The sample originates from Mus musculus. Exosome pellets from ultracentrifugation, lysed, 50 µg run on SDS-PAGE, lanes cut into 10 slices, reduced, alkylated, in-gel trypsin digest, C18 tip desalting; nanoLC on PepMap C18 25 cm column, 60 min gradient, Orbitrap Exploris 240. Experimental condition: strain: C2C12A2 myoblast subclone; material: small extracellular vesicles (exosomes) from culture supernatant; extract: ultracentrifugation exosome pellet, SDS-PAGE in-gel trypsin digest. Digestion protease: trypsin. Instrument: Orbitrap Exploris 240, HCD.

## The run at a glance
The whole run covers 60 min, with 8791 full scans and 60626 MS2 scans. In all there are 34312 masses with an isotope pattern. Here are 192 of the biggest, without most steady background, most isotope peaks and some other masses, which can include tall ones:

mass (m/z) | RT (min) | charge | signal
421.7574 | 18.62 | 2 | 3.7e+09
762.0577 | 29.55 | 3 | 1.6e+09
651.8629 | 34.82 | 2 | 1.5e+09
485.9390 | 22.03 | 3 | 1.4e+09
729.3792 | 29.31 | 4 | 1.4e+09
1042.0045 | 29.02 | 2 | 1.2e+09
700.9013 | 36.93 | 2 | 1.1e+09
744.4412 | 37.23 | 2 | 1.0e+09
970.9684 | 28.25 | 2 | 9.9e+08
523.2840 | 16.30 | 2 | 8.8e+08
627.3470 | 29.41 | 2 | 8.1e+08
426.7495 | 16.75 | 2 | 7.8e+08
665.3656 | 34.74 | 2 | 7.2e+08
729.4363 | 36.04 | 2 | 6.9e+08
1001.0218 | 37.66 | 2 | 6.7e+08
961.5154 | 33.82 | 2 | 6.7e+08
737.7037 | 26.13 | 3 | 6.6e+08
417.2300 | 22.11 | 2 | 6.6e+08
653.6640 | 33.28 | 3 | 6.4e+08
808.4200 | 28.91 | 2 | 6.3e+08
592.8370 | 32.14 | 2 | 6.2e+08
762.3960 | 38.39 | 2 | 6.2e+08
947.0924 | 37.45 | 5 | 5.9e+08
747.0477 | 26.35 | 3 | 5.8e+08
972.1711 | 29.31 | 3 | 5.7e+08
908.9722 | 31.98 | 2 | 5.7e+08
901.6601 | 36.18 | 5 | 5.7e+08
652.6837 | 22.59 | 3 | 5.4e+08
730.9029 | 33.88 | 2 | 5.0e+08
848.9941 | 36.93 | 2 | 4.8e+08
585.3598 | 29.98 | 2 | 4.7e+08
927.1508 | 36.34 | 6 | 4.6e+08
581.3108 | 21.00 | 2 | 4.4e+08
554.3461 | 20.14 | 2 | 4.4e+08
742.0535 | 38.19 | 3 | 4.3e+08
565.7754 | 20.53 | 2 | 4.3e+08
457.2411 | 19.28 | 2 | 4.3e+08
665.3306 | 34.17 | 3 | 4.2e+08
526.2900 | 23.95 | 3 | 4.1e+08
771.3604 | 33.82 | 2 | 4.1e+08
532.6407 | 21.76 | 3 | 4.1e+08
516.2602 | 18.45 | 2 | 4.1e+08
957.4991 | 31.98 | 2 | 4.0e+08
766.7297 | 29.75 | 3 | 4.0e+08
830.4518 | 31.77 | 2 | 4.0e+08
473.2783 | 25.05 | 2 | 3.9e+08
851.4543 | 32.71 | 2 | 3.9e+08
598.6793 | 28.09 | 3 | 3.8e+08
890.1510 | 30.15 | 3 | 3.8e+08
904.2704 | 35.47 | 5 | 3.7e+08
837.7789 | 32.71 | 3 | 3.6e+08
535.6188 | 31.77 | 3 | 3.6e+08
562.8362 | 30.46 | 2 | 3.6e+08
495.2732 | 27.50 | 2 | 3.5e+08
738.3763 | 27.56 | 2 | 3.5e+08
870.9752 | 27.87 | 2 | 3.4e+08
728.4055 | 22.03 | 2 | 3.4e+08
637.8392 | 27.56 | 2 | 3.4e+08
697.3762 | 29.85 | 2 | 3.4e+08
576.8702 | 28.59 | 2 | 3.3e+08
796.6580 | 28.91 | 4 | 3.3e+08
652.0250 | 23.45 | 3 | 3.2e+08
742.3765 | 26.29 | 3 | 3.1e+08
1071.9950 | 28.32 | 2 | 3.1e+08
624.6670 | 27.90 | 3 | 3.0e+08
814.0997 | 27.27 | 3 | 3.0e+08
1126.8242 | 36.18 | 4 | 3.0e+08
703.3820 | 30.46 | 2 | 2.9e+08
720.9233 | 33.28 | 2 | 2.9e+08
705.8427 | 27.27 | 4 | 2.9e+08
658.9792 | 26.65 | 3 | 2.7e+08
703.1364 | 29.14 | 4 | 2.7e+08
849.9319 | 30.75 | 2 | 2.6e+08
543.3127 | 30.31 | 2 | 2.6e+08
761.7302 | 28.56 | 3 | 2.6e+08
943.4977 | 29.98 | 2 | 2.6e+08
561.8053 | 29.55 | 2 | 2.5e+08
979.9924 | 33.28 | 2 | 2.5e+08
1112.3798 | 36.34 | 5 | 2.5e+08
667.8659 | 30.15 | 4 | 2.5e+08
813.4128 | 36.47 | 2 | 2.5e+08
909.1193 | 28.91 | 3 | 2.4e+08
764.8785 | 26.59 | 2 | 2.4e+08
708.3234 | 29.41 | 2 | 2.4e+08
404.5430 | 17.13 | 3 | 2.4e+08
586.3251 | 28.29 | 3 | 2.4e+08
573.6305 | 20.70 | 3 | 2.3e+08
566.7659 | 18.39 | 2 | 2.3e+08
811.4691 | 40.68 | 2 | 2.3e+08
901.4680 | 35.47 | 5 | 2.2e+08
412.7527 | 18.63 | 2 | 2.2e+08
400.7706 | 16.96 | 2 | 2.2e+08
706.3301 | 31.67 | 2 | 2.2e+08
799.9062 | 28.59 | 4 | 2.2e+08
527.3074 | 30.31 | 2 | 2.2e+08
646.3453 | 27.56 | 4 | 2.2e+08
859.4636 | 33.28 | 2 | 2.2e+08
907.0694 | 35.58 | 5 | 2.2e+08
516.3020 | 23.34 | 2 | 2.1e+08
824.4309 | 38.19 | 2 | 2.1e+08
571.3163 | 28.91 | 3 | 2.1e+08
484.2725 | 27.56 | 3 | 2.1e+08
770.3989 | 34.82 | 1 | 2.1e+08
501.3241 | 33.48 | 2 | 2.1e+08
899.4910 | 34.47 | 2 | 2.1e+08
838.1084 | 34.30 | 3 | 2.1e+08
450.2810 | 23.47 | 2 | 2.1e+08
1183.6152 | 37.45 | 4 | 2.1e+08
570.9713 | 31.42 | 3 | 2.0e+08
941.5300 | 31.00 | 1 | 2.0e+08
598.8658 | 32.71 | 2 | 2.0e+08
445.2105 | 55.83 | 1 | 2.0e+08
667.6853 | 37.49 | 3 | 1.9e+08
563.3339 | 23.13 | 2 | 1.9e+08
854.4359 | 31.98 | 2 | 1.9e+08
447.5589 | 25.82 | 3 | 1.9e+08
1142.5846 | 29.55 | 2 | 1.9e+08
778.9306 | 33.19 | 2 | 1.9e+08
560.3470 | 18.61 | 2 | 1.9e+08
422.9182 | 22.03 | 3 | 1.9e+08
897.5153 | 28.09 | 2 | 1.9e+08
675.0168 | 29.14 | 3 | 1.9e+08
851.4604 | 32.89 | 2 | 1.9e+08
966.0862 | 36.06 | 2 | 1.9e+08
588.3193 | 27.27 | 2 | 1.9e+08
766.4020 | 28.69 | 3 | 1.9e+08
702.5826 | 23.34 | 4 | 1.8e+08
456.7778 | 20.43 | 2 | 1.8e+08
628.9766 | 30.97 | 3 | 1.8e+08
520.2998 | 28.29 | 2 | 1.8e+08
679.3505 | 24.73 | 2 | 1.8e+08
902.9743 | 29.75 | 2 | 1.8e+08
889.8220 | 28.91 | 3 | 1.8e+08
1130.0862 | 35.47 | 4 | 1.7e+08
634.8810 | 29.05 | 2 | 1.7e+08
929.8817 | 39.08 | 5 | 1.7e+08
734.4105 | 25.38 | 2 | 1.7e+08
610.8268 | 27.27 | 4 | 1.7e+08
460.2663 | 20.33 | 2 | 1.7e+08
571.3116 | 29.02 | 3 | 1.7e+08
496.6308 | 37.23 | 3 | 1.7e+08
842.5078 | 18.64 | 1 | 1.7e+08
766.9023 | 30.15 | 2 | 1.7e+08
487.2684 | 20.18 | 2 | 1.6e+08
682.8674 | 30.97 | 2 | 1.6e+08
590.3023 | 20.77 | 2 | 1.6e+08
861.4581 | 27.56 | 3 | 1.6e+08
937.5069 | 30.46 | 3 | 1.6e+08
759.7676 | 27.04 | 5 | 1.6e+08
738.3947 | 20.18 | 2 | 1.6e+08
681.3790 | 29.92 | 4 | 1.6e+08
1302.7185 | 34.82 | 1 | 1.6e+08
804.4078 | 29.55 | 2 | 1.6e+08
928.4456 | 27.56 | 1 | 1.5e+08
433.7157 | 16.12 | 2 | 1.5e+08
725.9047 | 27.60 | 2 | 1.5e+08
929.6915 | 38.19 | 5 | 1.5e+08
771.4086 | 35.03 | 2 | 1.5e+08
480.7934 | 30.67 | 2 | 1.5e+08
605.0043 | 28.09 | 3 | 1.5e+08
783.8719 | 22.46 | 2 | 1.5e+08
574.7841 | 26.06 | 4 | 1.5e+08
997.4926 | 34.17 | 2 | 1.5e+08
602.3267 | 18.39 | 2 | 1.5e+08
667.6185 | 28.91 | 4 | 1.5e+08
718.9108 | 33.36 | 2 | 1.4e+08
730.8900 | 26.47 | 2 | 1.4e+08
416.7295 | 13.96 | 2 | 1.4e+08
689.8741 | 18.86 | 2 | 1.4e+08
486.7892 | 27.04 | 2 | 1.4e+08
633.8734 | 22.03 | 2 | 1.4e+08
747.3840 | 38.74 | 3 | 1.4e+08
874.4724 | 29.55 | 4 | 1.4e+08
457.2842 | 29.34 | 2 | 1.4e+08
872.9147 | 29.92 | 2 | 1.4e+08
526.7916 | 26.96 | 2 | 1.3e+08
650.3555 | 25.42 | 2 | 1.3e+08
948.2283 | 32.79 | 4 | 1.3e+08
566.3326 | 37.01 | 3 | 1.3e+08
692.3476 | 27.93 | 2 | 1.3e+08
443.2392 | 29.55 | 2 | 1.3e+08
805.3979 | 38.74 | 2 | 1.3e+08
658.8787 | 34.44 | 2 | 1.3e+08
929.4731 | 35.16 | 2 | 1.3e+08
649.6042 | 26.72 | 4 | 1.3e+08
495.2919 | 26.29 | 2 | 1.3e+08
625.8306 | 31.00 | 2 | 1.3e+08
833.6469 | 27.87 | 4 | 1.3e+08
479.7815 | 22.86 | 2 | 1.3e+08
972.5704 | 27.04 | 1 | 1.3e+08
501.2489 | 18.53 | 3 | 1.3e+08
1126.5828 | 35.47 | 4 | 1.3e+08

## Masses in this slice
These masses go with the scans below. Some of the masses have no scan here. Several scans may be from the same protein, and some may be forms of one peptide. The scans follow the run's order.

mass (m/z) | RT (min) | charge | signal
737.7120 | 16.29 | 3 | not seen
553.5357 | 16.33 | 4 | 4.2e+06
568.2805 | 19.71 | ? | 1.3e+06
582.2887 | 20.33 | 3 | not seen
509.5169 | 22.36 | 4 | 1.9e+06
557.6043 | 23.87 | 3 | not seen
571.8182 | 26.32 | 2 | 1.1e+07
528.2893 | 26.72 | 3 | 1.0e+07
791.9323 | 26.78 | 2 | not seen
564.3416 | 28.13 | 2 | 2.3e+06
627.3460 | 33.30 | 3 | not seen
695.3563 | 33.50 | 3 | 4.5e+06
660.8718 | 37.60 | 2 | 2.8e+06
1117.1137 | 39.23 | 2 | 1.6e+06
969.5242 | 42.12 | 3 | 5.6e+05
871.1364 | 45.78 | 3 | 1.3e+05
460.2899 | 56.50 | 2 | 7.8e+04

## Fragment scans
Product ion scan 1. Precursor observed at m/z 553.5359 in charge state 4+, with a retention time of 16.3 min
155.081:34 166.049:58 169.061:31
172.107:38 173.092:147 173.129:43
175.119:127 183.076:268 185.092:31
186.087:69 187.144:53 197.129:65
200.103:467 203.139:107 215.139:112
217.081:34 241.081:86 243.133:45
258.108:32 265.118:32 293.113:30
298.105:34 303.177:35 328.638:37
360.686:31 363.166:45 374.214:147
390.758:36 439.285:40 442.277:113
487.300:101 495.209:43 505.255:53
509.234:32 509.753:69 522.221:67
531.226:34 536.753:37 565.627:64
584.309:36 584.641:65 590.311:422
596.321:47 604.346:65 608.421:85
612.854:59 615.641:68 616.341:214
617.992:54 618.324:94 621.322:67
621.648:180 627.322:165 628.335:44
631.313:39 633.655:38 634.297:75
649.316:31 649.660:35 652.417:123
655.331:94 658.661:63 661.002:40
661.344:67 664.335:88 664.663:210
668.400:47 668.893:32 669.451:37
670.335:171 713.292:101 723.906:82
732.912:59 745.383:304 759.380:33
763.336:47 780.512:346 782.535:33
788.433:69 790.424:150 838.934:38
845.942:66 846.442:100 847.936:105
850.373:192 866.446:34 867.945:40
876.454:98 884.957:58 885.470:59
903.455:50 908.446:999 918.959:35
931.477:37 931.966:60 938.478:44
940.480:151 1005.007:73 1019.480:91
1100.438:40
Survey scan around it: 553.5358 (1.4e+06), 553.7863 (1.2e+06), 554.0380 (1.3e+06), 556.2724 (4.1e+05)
Best hit: TALRPLKPSENKEDDGQEIA [secure, 99%]
From: CD276 antigen (Cd276, Q8VE98)
Peak labels:
  155.081 b2-H2O
  173.092 b2
  203.139 y2
  390.758 b7 2+
  439.285 b8 2+
  442.277 b4
  565.627 b15 3+
  584.641 b16 3+
  604.346 b11 2+
  627.322 b17 3+
  652.417 b6
  670.335 b18 3+
  723.906 b13-H2O 2+
  732.912 b13 2+
  780.512 b7
  790.424 b14 2+
  838.934 b15-H2O 2+
  847.936 b15 2+
  867.945 b16-NH3 2+
  876.454 b16 2+
  931.477 b17-H2O 2+
  931.966 b17-NH3 2+
  940.480 b17 2+
  1005.007 b18 2+
Apparently also in the isolation window: AQYEEIAQR (2+, m/z 554.27): y1 175.119, b2 200.103, y2 303.177, b3 363.166, y3 374.214, y4 487.300, y5 616.341, y6 745.383, y7 908.446

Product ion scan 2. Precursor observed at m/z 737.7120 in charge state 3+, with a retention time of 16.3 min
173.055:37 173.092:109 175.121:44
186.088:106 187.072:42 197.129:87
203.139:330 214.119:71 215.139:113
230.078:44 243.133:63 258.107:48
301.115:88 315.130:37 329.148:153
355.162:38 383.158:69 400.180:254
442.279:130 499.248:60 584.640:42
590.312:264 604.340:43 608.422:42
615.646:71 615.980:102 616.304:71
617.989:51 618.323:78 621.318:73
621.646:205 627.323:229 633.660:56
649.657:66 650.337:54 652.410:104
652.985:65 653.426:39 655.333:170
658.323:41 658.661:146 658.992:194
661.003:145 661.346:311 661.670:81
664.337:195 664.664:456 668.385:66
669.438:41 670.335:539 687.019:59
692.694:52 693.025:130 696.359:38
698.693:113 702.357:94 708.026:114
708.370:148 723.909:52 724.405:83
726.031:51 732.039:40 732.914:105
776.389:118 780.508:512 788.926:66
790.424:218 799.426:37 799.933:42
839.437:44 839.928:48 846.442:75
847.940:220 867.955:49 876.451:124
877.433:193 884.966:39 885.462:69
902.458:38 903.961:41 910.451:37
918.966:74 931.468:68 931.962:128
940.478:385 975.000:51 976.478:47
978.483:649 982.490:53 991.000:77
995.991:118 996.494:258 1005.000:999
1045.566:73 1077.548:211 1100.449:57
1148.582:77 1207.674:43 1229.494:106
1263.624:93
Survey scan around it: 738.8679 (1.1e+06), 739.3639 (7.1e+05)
Same neutral mass as scan 1, at another charge and at about the same time. Recurring here: scan 1's b11 2+, b13 2+, b14 2+, b15 2+, b16 2+, b17 2+, b18 2+ and y2.
Best hit: TALRPLKPSENKEDDGQEIA [secure, 99%]
From: CD276 antigen (Cd276, Q8VE98)
Peak labels:
  173.092 b2
  203.139 y2
  301.115 DGQ internal
  315.130 GQE internal
  442.279 b4
  499.248 y5-H2O
  604.340 b11 2+
  652.410 b6
  668.385 b12 2+
  723.909 b13-H2O 2+
  724.405 b13-NH3 2+
  732.039 precursor-NH3 3+
  732.914 b13 2+
  780.508 b7
  790.424 b14 2+
  839.437 b15-NH3 2+
  847.940 b15 2+
  876.451 b16 2+
  931.468 b17-H2O 2+
  931.962 b17-NH3 2+
  940.478 b17 2+
  995.991 b18-H2O 2+
  996.494 b18-NH3 2+
  1005.000 b18 2+
  1207.674 b11

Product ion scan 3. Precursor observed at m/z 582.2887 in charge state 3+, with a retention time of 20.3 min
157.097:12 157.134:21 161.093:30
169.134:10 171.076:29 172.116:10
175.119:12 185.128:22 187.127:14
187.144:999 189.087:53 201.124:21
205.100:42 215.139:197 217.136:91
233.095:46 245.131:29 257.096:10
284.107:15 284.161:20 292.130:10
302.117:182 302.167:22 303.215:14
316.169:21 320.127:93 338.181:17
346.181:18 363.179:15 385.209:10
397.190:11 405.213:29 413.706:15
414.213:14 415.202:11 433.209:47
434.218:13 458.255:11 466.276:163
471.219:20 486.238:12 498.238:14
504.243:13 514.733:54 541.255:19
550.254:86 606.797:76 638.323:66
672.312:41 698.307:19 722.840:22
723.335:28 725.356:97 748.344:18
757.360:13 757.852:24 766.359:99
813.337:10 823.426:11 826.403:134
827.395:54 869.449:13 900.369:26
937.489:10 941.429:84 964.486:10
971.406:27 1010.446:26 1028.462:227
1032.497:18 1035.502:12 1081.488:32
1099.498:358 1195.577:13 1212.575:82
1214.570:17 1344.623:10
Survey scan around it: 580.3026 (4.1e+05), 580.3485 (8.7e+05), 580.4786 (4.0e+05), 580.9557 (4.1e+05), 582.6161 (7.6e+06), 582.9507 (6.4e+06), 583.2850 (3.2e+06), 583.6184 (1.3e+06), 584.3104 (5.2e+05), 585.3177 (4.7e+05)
Best hit: no confident match

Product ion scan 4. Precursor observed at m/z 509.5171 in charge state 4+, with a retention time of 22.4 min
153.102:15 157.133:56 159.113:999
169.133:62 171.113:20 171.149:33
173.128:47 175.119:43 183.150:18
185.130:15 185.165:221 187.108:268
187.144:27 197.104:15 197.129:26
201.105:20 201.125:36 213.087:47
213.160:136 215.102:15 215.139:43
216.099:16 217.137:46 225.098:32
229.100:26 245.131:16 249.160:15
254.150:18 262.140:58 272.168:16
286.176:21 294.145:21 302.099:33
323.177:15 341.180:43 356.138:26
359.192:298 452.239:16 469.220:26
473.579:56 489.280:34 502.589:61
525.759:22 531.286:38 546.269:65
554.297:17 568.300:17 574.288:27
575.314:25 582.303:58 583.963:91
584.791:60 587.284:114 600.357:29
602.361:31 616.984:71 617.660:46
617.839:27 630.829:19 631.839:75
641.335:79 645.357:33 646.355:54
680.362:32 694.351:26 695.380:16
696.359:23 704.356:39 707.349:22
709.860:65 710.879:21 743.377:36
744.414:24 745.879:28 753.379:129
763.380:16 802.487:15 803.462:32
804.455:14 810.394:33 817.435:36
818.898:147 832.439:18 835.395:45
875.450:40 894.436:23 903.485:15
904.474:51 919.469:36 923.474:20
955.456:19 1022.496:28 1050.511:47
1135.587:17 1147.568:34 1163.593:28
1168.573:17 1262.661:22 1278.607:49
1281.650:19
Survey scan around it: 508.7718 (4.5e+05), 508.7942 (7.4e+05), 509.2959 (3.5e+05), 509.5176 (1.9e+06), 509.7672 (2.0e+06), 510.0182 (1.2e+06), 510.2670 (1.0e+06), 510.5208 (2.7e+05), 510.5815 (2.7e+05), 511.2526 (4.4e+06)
Best hit: SVVLMSHLGRPDVGPMPDK [favoured, 75%]; else SVVLMSHLGRPDGVPMPDK [outside chance, 15%]
Peak labels under the best match:
  159.113 a2
  171.113 LG internal
  185.165 VL-CO internal
  187.108 b2
  197.104 SH-CO internal
  201.105 PM-CO internal
  213.087 PD internal
  213.160 VL internal
  215.102 DV internal
  217.137 LM-CO internal
  225.098 SH internal
  229.100 PM internal
  245.131 LM internal
  254.150 VGP internal
  262.140 y2
  286.176 b3
  294.145 y5 2+
  341.180 y3-H2O
  356.138 MSH internal
  359.192 y3
  469.220 y9-H2O 2+
  473.579 y13 3+
  502.589 y14 3+
  546.269 y15 3+
  583.963 y16 3+
  584.791 y11 2+
  587.284 y5
  616.984 y17 3+
  641.335 y12 2+
  709.860 y13 2+
  743.377 y7
  753.379 y14 2+
  810.394 y15-NH3 2+
  818.898 y15 2+
  875.450 y16 2+
  955.456 y9
  1168.573 y11
  1281.650 y12

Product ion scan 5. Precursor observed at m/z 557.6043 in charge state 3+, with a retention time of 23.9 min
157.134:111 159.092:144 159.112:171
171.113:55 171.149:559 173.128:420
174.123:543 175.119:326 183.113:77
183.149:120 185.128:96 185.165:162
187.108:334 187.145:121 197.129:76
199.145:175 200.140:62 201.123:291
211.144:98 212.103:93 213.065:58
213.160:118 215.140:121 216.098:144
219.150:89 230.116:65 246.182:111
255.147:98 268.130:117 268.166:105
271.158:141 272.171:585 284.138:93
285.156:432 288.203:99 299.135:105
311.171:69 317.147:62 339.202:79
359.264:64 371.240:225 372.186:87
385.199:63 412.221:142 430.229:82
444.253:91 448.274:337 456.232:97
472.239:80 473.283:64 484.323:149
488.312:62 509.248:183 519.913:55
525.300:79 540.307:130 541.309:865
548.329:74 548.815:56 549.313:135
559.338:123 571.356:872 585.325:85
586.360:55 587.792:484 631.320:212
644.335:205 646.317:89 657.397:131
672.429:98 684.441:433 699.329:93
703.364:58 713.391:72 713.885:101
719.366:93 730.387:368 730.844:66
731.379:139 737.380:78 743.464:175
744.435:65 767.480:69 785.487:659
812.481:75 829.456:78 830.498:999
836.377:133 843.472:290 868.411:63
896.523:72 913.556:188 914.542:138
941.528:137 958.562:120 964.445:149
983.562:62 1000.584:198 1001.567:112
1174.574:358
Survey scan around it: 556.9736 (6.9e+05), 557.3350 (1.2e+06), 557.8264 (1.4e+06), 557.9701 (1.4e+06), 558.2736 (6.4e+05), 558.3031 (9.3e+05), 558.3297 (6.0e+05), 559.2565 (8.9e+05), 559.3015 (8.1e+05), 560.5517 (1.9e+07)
Best hit: SVYFPIHC(pam)SDYLR [probable, 90%]
From: Protein LBH (Lbh, Q9CX60)
Peak labels:
  159.112 a2
  175.119 y1
  187.108 b2
  288.203 y2
  587.792 y9 2+
  964.445 y7
  1174.574 y9
Apparently also in the isolation window: LSQTLSLVPR (2+, m/z 557.33): b2 201.123, y2 272.171, y3 371.240, b4 430.229, y4 484.323, y5 571.356, y6 684.441, y7 785.487, y9 1000.584

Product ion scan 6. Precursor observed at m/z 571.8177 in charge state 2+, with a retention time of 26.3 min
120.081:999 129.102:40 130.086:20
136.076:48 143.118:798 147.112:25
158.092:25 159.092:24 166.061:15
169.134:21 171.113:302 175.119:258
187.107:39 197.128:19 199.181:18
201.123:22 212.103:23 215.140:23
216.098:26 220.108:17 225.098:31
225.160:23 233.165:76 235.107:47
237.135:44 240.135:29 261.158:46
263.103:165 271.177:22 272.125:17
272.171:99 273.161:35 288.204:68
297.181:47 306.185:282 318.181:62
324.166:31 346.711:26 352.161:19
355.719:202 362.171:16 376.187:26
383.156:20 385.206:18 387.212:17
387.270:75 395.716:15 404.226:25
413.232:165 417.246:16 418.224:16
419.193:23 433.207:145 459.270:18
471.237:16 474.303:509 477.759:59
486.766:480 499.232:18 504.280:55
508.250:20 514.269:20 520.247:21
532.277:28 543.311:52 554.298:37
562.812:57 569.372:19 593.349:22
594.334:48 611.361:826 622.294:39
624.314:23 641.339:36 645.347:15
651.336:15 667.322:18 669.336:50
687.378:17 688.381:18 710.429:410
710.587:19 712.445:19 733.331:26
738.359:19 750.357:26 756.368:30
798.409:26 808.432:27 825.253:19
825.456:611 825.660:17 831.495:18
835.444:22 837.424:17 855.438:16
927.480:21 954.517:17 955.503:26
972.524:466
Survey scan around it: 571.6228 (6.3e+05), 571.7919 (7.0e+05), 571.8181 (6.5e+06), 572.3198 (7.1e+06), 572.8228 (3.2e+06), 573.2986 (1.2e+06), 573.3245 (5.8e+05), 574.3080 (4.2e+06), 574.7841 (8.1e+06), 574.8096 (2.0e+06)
Best hit: GLFDVHSVLR [secure, 99%]
From: CD276 antigen (Cd276, Q8VE98)
Peak labels:
  120.081 imm F
  143.118 a2
  158.092 y1-NH3
  171.113 b2
  175.119 y1
  187.107 SV internal
  225.098 HS internal
  233.165 LF-CO internal
  235.107 FD-CO internal
  237.135 VH internal
  261.158 LF internal
  263.103 FD internal
  271.177 y2-NH3
  288.204 y2
  297.181 y5-H2O 2+
  306.185 y5 2+
  318.181 b3
  324.166 VHS internal
  346.711 y6-H2O 2+
  352.161 DVH internal
  355.719 y6 2+
  362.171 FDV internal
  376.187 LFD internal
  387.270 y3
  404.226 y7-H2O 2+
  413.232 y7 2+
  433.207 b4
  474.303 y4
  477.759 y8-H2O 2+
  486.766 y8 2+
  499.232 FDVH internal
  504.280 a5
  514.269 b5-H2O
  532.277 b5
  543.311 y9 2+
  562.812 precursor-H2O 2+
  593.349 y5-H2O
  594.334 y5-NH3
  611.361 y5
  641.339 a6
  669.336 b6
  710.429 y6
  738.359 b7-H2O
  756.368 b7
  808.432 y7-NH3
  825.456 y7
  837.424 b8-H2O
  855.438 b8
  954.517 y8-H2O
  955.503 y8-NH3
  972.524 y8

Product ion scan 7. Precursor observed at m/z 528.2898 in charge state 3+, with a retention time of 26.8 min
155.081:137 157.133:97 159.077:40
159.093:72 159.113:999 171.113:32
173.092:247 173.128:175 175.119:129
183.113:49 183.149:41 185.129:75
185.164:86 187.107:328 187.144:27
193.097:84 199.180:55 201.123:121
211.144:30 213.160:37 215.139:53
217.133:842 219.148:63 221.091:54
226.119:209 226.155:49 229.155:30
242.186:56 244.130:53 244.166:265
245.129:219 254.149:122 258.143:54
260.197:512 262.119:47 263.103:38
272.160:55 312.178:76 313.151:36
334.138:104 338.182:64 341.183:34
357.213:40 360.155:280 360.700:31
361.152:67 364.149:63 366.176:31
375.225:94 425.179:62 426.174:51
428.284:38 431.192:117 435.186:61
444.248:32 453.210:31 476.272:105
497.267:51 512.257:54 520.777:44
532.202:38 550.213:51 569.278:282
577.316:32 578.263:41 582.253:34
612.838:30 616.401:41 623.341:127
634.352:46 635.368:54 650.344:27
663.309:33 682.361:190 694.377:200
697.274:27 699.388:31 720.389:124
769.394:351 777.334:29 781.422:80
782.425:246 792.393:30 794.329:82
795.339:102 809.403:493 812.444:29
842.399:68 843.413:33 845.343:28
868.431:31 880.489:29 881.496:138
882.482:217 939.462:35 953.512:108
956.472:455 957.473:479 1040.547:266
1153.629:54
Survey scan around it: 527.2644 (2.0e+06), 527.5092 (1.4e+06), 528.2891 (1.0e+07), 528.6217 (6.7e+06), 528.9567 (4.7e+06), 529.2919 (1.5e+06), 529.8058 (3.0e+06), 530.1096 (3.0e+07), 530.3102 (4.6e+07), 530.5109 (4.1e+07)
Best hit: SVATALSALSLGAEHR [secure, 99%]
From: Pigment epithelium-derived factor (Serpinf1, P97298)
Peak labels:
  159.113 a2
  175.119 y1
  187.107 b2
  226.119 ATA-H2O internal
  244.130 ATA internal
  254.149 VAT-H2O internal
  258.143 b3
  272.160 VAT internal
  312.178 y2
  341.183 b4-H2O
  357.213 ATAL internal
  512.257 y4
  520.777 y10 2+
  569.278 y5
  577.316 y11 2+
  612.838 y12 2+
  682.361 y6
  769.394 y7
  882.482 y8
  953.512 y9
  1040.547 y10
  1153.629 y11

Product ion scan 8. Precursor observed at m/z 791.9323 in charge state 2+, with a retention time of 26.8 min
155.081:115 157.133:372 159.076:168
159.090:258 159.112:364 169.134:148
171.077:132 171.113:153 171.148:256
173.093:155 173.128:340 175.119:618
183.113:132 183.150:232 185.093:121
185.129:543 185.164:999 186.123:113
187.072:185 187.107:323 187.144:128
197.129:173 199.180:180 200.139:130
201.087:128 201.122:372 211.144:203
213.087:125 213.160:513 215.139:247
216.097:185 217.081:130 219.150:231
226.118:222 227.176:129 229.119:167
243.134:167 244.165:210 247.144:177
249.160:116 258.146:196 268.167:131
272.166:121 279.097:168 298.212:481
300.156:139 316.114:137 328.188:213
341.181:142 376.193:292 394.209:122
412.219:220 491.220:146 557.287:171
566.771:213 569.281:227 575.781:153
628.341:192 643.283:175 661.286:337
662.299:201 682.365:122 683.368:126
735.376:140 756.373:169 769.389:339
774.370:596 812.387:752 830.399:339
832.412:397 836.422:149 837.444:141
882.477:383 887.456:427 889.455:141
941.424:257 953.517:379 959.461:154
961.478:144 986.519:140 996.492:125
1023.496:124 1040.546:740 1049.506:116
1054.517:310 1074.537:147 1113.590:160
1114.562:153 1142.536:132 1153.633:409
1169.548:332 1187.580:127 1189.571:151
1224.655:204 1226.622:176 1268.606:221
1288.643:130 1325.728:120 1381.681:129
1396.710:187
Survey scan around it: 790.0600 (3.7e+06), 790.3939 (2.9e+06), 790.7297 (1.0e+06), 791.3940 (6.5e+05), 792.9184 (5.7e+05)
The same neutral mass as scan 7, in a different charge state and at about the same time. Recurring here: that scan's y1, y5, y6, y7, y8, y9, y10 and y11.
Best hit: SVATALSALSLGAEHR [secure, 99%]
From: Pigment epithelium-derived factor (Serpinf1, P97298)
Peak labels:
  159.112 a2
  175.119 y1
  187.107 b2
  258.146 b3
  341.181 b4-H2O
  412.219 b5-H2O
  569.281 y5
  682.365 y6
  683.368 b8-H2O
  769.389 y7
  882.477 y8
  953.517 y9
  1040.546 y10
  1153.633 y11
  1224.655 y12
  1325.728 y13

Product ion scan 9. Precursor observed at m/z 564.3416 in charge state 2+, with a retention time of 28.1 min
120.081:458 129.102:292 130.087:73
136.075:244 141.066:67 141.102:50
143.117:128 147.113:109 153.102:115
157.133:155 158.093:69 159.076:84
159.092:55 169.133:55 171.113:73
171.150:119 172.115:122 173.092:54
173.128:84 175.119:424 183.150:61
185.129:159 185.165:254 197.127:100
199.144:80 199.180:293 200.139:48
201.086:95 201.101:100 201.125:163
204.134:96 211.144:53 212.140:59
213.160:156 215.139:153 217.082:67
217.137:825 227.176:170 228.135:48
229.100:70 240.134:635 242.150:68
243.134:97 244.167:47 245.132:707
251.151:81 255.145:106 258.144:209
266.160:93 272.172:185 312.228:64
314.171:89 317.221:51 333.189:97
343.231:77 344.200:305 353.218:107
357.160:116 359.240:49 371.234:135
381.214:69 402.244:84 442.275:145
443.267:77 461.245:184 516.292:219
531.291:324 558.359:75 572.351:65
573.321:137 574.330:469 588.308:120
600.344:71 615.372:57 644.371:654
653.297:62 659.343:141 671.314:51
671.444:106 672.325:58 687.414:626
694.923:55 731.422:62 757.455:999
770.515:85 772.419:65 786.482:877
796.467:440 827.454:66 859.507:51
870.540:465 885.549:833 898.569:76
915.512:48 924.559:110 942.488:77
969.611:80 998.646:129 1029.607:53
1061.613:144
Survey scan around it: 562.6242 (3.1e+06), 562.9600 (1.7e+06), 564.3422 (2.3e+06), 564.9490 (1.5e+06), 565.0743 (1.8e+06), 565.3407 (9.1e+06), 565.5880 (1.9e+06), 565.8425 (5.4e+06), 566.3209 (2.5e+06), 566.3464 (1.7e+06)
Best hit: GTVILLENLR [secure, 99%]
From: Phosphoglycerate kinase 1 (Pgk1, P09411)
Peak labels:
  141.066 b2-H2O
  158.093 y1-NH3
  159.076 b2
  175.119 y1
  240.134 b3-H2O
  258.144 b3
  353.218 b4-H2O
  402.244 y3
  531.291 y4
  644.371 y5
  757.455 y6
  870.540 y7
  969.611 y8

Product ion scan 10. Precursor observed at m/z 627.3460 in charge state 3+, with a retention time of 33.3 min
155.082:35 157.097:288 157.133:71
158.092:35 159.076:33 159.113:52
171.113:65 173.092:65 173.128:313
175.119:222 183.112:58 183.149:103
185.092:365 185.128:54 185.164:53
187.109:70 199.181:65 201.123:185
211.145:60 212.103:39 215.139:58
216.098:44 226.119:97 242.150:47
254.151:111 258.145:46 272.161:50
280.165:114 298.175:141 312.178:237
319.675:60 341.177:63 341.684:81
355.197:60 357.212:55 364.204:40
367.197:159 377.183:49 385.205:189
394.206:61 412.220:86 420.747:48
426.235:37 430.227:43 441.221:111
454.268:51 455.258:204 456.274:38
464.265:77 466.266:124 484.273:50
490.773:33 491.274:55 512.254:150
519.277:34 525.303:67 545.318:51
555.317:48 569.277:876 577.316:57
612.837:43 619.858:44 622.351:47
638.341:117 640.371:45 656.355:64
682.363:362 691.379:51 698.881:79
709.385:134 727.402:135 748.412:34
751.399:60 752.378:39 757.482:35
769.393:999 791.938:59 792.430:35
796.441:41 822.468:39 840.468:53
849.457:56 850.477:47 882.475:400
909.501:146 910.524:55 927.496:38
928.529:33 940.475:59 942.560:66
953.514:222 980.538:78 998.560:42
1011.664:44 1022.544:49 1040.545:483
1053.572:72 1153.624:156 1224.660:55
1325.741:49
Against scan 8, the neutral mass is about 297.17 Da heavier. Recurring here: scan 8's y6, y7, y8, y9, y10, y11, y12 and y13. Moved by the same mass: that scan's b2 to 484.273 (b5 here), b3 to 555.317 (b6 here).
Best hit: SPLSVATALSALSLGAEHR [probable, 95%]
From: Pigment epithelium-derived factor (Serpinf1, P97298)
Peak labels:
  155.082 AT-H2O internal
  157.097 a2
  157.133 AL-CO internal
  158.092 y1-NH3
  159.076 SA internal
  159.113 SV-CO internal
  171.113 VA internal
  173.092 AT internal
  173.128 LS-CO internal
  175.119 y1
  183.112 LS-H2O internal
  183.149 PL-CO internal
  185.092 b2
  185.128 AL internal
  187.109 SV internal
  201.123 LS internal
  211.145 PL internal
  242.150 LGA internal
  254.151 VAT-H2O internal
  258.145 SVA internal
  272.161 VAT internal
  280.165 b3-H2O
  298.175 b3
  312.178 y2
  341.684 y6 2+
  357.212 a4
  367.197 b4-H2O
  385.205 b4
  441.221 y3
  466.266 b5-H2O
  484.273 b5
  512.254 y4
  555.317 b6
  569.277 y5
  577.316 y11 2+
  612.837 y12 2+
  638.341 b7-H2O
  656.355 b7
  682.363 y6
  698.881 y14 2+
  709.385 b8-H2O
  727.402 b8
  748.412 y15 2+
  751.399 y7-H2O
  752.378 y7-NH3
  769.393 y7
  791.938 y16 2+
  822.468 b9-H2O
  840.468 b9
  882.475 y8
  909.501 b10-H2O
  953.514 y9
  980.538 b11-H2O
  998.560 b11
  1022.544 y10-H2O
  1040.545 y10
  1153.624 y11
  1224.660 y12
  1325.741 y13

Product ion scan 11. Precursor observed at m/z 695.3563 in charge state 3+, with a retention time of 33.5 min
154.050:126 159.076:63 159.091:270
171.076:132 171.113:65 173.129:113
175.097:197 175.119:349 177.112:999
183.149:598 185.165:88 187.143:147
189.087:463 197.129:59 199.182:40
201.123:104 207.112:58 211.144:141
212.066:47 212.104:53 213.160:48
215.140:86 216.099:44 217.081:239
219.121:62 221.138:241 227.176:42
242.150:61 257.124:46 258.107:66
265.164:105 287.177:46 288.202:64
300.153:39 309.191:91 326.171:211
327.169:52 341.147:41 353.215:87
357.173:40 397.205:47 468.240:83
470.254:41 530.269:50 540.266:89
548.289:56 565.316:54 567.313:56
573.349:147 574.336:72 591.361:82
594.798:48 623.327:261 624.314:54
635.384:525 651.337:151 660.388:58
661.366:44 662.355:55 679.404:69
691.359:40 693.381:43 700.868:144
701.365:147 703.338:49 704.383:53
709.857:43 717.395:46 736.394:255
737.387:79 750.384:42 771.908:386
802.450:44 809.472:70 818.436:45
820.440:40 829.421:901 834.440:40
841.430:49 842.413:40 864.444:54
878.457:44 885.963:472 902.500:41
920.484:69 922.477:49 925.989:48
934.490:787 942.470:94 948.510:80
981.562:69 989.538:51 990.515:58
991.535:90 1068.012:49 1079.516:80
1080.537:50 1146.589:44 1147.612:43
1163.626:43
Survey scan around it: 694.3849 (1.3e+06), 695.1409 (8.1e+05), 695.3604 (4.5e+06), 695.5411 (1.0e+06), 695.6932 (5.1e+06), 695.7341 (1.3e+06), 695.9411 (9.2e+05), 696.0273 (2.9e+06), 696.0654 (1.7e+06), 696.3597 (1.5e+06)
Best hit: SEPLDAAVIEEELDELRR [secure, 99%]
From: Nesprin-1 (Syne1, Q6ZWR6)
Peak labels:
  175.119 y1
  189.087 a2
  217.081 b2
  242.150 AAV internal
  258.107 DAA internal
  287.177 y4 2+
  300.153 LDA internal
  326.171 PLD internal
  357.173 DAAV internal
  397.205 PLDA internal
  530.269 y8 2+
  567.313 PLDAAV internal
  573.349 y4
  594.798 y9 2+
  623.327 y16 3+
  651.337 y10 2+
  700.868 y11 2+
  701.365 y11 2+ isotope
  736.394 y12 2+
  771.908 y13 2+
  829.421 y14 2+
  878.457 b9-H2O
  885.963 y15 2+
  925.989 y16-NH3 2+
  934.490 y16 2+

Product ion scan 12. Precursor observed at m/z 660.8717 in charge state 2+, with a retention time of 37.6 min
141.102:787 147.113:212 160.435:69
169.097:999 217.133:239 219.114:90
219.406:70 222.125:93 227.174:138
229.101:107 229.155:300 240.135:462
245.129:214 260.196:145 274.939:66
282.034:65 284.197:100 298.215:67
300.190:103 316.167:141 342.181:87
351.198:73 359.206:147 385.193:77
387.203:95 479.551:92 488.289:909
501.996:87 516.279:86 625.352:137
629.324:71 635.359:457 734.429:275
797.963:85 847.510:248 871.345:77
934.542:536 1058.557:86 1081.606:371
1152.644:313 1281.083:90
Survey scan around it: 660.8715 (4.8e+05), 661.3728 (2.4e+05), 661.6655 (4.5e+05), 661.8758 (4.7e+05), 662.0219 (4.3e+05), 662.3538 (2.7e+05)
Best hit: APAFSLVFPMLK [secure, 99%]
From: Stalled ribosome sensor GCN1 (Gcn1, E9PVA8)
Peak labels:
  141.102 a2
  147.113 y1
  169.097 b2
  217.133 FP-CO internal
  219.114 AF internal
  222.125 b3-H2O
  229.101 PM internal
  240.135 b3
  245.129 FP internal
  260.196 y2
  300.190 SLV internal
  316.167 PAF internal
  342.181 PML internal
  359.206 y6-NH3 2+
  387.203 b4
  488.289 y4
  516.279 PAFSL internal
  625.352 y11 2+
  635.359 y5
  734.429 y6
  847.510 y7
  934.542 y8
  1081.606 y9
  1152.644 y10

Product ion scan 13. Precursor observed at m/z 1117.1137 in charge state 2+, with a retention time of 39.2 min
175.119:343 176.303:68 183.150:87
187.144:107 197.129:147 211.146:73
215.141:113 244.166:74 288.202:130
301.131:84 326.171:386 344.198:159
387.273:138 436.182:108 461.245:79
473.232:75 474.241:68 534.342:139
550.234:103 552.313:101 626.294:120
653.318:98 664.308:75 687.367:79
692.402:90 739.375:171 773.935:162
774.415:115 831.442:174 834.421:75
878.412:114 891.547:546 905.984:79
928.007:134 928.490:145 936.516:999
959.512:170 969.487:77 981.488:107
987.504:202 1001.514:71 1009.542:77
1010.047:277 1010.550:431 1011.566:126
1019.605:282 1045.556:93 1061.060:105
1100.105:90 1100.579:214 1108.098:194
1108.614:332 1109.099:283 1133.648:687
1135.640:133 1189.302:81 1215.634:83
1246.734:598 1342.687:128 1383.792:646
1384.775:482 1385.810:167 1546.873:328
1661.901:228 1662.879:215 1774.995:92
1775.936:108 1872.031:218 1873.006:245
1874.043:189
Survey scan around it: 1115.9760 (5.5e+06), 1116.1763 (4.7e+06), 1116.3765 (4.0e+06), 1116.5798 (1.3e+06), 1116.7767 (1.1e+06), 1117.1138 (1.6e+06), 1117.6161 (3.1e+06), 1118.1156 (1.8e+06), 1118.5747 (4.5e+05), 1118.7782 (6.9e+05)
Best hit: LTFPLDYHLNQPFLFVLR [favoured, 75%]; else LTFPLDYHLNQPFIFVLR [outside chance, 20%]
From: Pigment epithelium-derived factor (Serpinf1, P97298)
Peak labels under the best match:
  175.119 y1
  183.150 PL-CO internal
  187.144 a2
  197.129 b2-H2O
  211.146 PL internal
  215.141 b2
  288.202 y2
  301.131 YH internal
  326.171 PLD internal
  344.198 b3-H2O
  387.273 y3
  534.342 y4
  626.294 PLDYH internal
  687.367 b6
  692.402 y11 2+
  739.375 PLDYHL internal
  773.935 y12 2+
  831.442 y13 2+
  891.547 y7
  928.007 y15-NH3 2+
  936.516 y15 2+
  969.487 b8-H2O
  987.504 b8
  1010.047 y16 2+
  1010.550 y16 2+ isotope
  1019.605 y8
  1100.579 b9
  1108.098 precursor-H2O 2+
  1108.614 precursor-NH3 2+
  1133.648 y9
  1246.734 y10
  1342.687 b11
  1383.792 y11
  1546.873 y12
  1661.901 y13
  1774.995 y14
  1872.031 y15

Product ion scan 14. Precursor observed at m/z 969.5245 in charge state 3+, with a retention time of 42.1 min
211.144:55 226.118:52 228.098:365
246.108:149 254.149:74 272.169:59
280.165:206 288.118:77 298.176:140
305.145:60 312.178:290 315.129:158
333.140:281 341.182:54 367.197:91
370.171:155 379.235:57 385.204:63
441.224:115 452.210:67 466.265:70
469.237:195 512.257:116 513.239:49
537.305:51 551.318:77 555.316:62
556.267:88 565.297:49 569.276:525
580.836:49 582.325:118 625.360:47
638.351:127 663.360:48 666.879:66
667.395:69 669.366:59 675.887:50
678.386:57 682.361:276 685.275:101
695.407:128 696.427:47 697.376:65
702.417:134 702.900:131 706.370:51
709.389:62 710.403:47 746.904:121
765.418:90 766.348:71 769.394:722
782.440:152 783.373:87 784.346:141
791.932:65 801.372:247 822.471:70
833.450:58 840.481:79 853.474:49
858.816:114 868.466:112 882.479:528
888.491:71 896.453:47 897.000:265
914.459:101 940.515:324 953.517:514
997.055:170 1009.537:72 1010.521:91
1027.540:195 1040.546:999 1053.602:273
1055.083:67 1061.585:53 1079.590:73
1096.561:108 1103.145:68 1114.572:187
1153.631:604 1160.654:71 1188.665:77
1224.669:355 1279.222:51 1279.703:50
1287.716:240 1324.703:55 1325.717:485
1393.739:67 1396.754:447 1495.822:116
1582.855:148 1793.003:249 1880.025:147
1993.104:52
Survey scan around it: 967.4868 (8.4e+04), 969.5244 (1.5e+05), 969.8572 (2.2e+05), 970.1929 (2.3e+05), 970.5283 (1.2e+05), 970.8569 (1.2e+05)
Relative to scan 10, the neutral mass is about 1026.54 Da heavier. The peaks in common include that scan's y7, y8, y9, y10, y11, y12, y13 and y16 2+. Shifted by that mass: scan 10's b3 to 1324.703 (b14 here).
Best hit: SSASPTGNVLLSPLSVATALSALSLGAEHR [secure, 99%]
From: Pigment epithelium-derived factor (Serpinf1, P97298)
Peak labels:
  211.144 PL internal
  228.098 b3-H2O
  246.108 b3
  280.165 LSP-H2O internal
  298.176 LSP internal
  305.145 a4
  312.178 y2
  315.129 b4-H2O
  333.140 b4
  370.171 PTGN internal
  385.204 y7 2+
  441.224 y3
  469.237 PTGNV internal
  512.257 y4
  569.276 y5
  582.325 PTGNVL internal
  663.360 y13 2+
  682.361 y6
  685.275 b8-NH3
  769.394 y7
  784.346 b9-NH3
  791.932 y16 2+
  801.372 b9
  882.479 y8
  888.491 y18-NH3 2+
  896.453 b10-H2O
  897.000 y18 2+
  914.459 b10
  940.515 y19 2+
  953.517 y9
  997.055 y20 2+
  1009.537 b11-H2O
  1010.521 b11-NH3
  1027.540 b11
  1040.546 y10
  1053.602 y21 2+
  1096.561 b12-H2O
  1114.572 b12
  1153.631 y11
  1188.665 y24 2+
  1224.669 y12
  1287.716 y26 2+
  1324.703 b14
  1325.717 y13
  1393.739 b15-H2O
  1396.754 y14
  1495.822 y15
  1582.855 y16
  1793.003 y18
  1880.025 y19
  1993.104 y20

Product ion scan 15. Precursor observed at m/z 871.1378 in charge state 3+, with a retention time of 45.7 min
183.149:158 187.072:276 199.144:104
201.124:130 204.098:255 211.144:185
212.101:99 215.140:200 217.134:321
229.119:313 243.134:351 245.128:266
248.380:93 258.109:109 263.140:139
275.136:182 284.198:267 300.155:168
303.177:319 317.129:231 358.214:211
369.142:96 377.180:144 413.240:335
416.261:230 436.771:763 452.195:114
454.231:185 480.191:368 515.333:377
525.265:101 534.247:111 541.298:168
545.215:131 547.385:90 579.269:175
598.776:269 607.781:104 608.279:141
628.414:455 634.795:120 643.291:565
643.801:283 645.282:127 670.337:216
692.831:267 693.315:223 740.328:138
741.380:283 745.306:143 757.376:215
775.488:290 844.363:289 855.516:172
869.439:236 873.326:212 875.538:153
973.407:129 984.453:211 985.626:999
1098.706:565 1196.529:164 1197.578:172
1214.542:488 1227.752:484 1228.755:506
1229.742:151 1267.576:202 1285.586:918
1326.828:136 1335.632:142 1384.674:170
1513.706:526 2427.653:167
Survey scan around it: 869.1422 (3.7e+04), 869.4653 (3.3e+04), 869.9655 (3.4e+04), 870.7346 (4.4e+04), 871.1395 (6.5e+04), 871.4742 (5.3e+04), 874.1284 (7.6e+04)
Best hit: GLLEQEAGADTEAVELLPFLVLGAR [secure, 99%]
From: Protein HGH1 homolog (Hgh1, Q8C3I8)
Peak labels:
  183.149 LP-CO internal
  187.072 AD internal
  201.124 VE-CO internal
  211.144 LP internal
  215.140 LE-CO internal
  217.134 PF-CO internal
  229.119 VE internal
  243.134 LE internal
  245.128 PF internal
  258.109 EQ internal
  284.198 b3
  300.155 EAV internal
  303.177 y3
  358.214 LPF internal
  413.240 b4
  416.261 y4
  436.771 y8 2+
  515.333 y5
  541.298 b5
  628.414 y6
  670.337 b6
  741.380 b7
  775.488 y7
  855.516 y8-NH3
  869.439 b9
  984.453 b10
  985.626 y9
  1098.706 y10
  1196.529 b12-H2O
  1214.542 b12
  1227.752 y11
  1228.755 y11 isotope
  1267.576 b13-H2O
  1285.586 b13
  1326.828 y12
  1384.674 b14
  1513.706 b15

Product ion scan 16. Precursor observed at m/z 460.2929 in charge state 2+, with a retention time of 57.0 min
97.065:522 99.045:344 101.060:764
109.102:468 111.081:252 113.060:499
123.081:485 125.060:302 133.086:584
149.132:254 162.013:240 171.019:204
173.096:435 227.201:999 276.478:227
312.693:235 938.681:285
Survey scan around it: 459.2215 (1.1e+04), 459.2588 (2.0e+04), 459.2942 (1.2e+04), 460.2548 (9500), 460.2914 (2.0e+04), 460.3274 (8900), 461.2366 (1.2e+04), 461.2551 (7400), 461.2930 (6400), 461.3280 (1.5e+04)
Best hit: no confident match

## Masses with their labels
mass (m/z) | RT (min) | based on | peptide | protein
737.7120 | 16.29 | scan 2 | TALRPLKPSENKEDDGQEIA | Cd276
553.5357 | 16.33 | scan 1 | TALRPLKPSENKEDDGQEIA | Cd276
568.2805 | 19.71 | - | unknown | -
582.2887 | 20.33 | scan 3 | unknown | -
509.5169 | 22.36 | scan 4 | SVVLMSHLGRPDVGPMPDK (uncertain) | -
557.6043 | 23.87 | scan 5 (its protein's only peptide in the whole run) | SVYFPIHC(pam)SDYLR | Lbh (rests on one peptide)
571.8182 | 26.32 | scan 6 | GLFDVHSVLR | Cd276
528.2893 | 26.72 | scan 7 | SVATALSALSLGAEHR | Serpinf1
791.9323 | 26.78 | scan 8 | SVATALSALSLGAEHR | Serpinf1
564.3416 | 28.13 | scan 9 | GTVILLENLR | Pgk1
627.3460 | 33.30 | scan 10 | SPLSVATALSALSLGAEHR | Serpinf1
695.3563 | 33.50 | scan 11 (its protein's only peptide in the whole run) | SEPLDAAVIEEELDELRR | Syne1 (rests on one peptide)
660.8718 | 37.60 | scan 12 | APAFSLVFPMLK | Gcn1
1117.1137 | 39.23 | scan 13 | LTFPLDYHLNQPFLFVLR (I or L uncertain) | Serpinf1
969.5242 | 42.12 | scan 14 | SSASPTGNVLLSPLSVATALSALSLGAEHR | Serpinf1
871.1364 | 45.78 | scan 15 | GLLEQEAGADTEAVELLPFLVLGAR | Hgh1
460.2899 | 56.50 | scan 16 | unknown | -

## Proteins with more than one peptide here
- Scans 1, 2 and 6: 2 peptides of CD276 antigen (Cd276, Q8VE98). These scans cover residues 200-209 and 297-316 of its 316 residues.
- Scans 7, 8, 10, 13 and 14: 4 peptides of Pigment epithelium-derived factor (Serpinf1, P97298). These scans cover residues 69-98 and 381-398 of its 417 residues.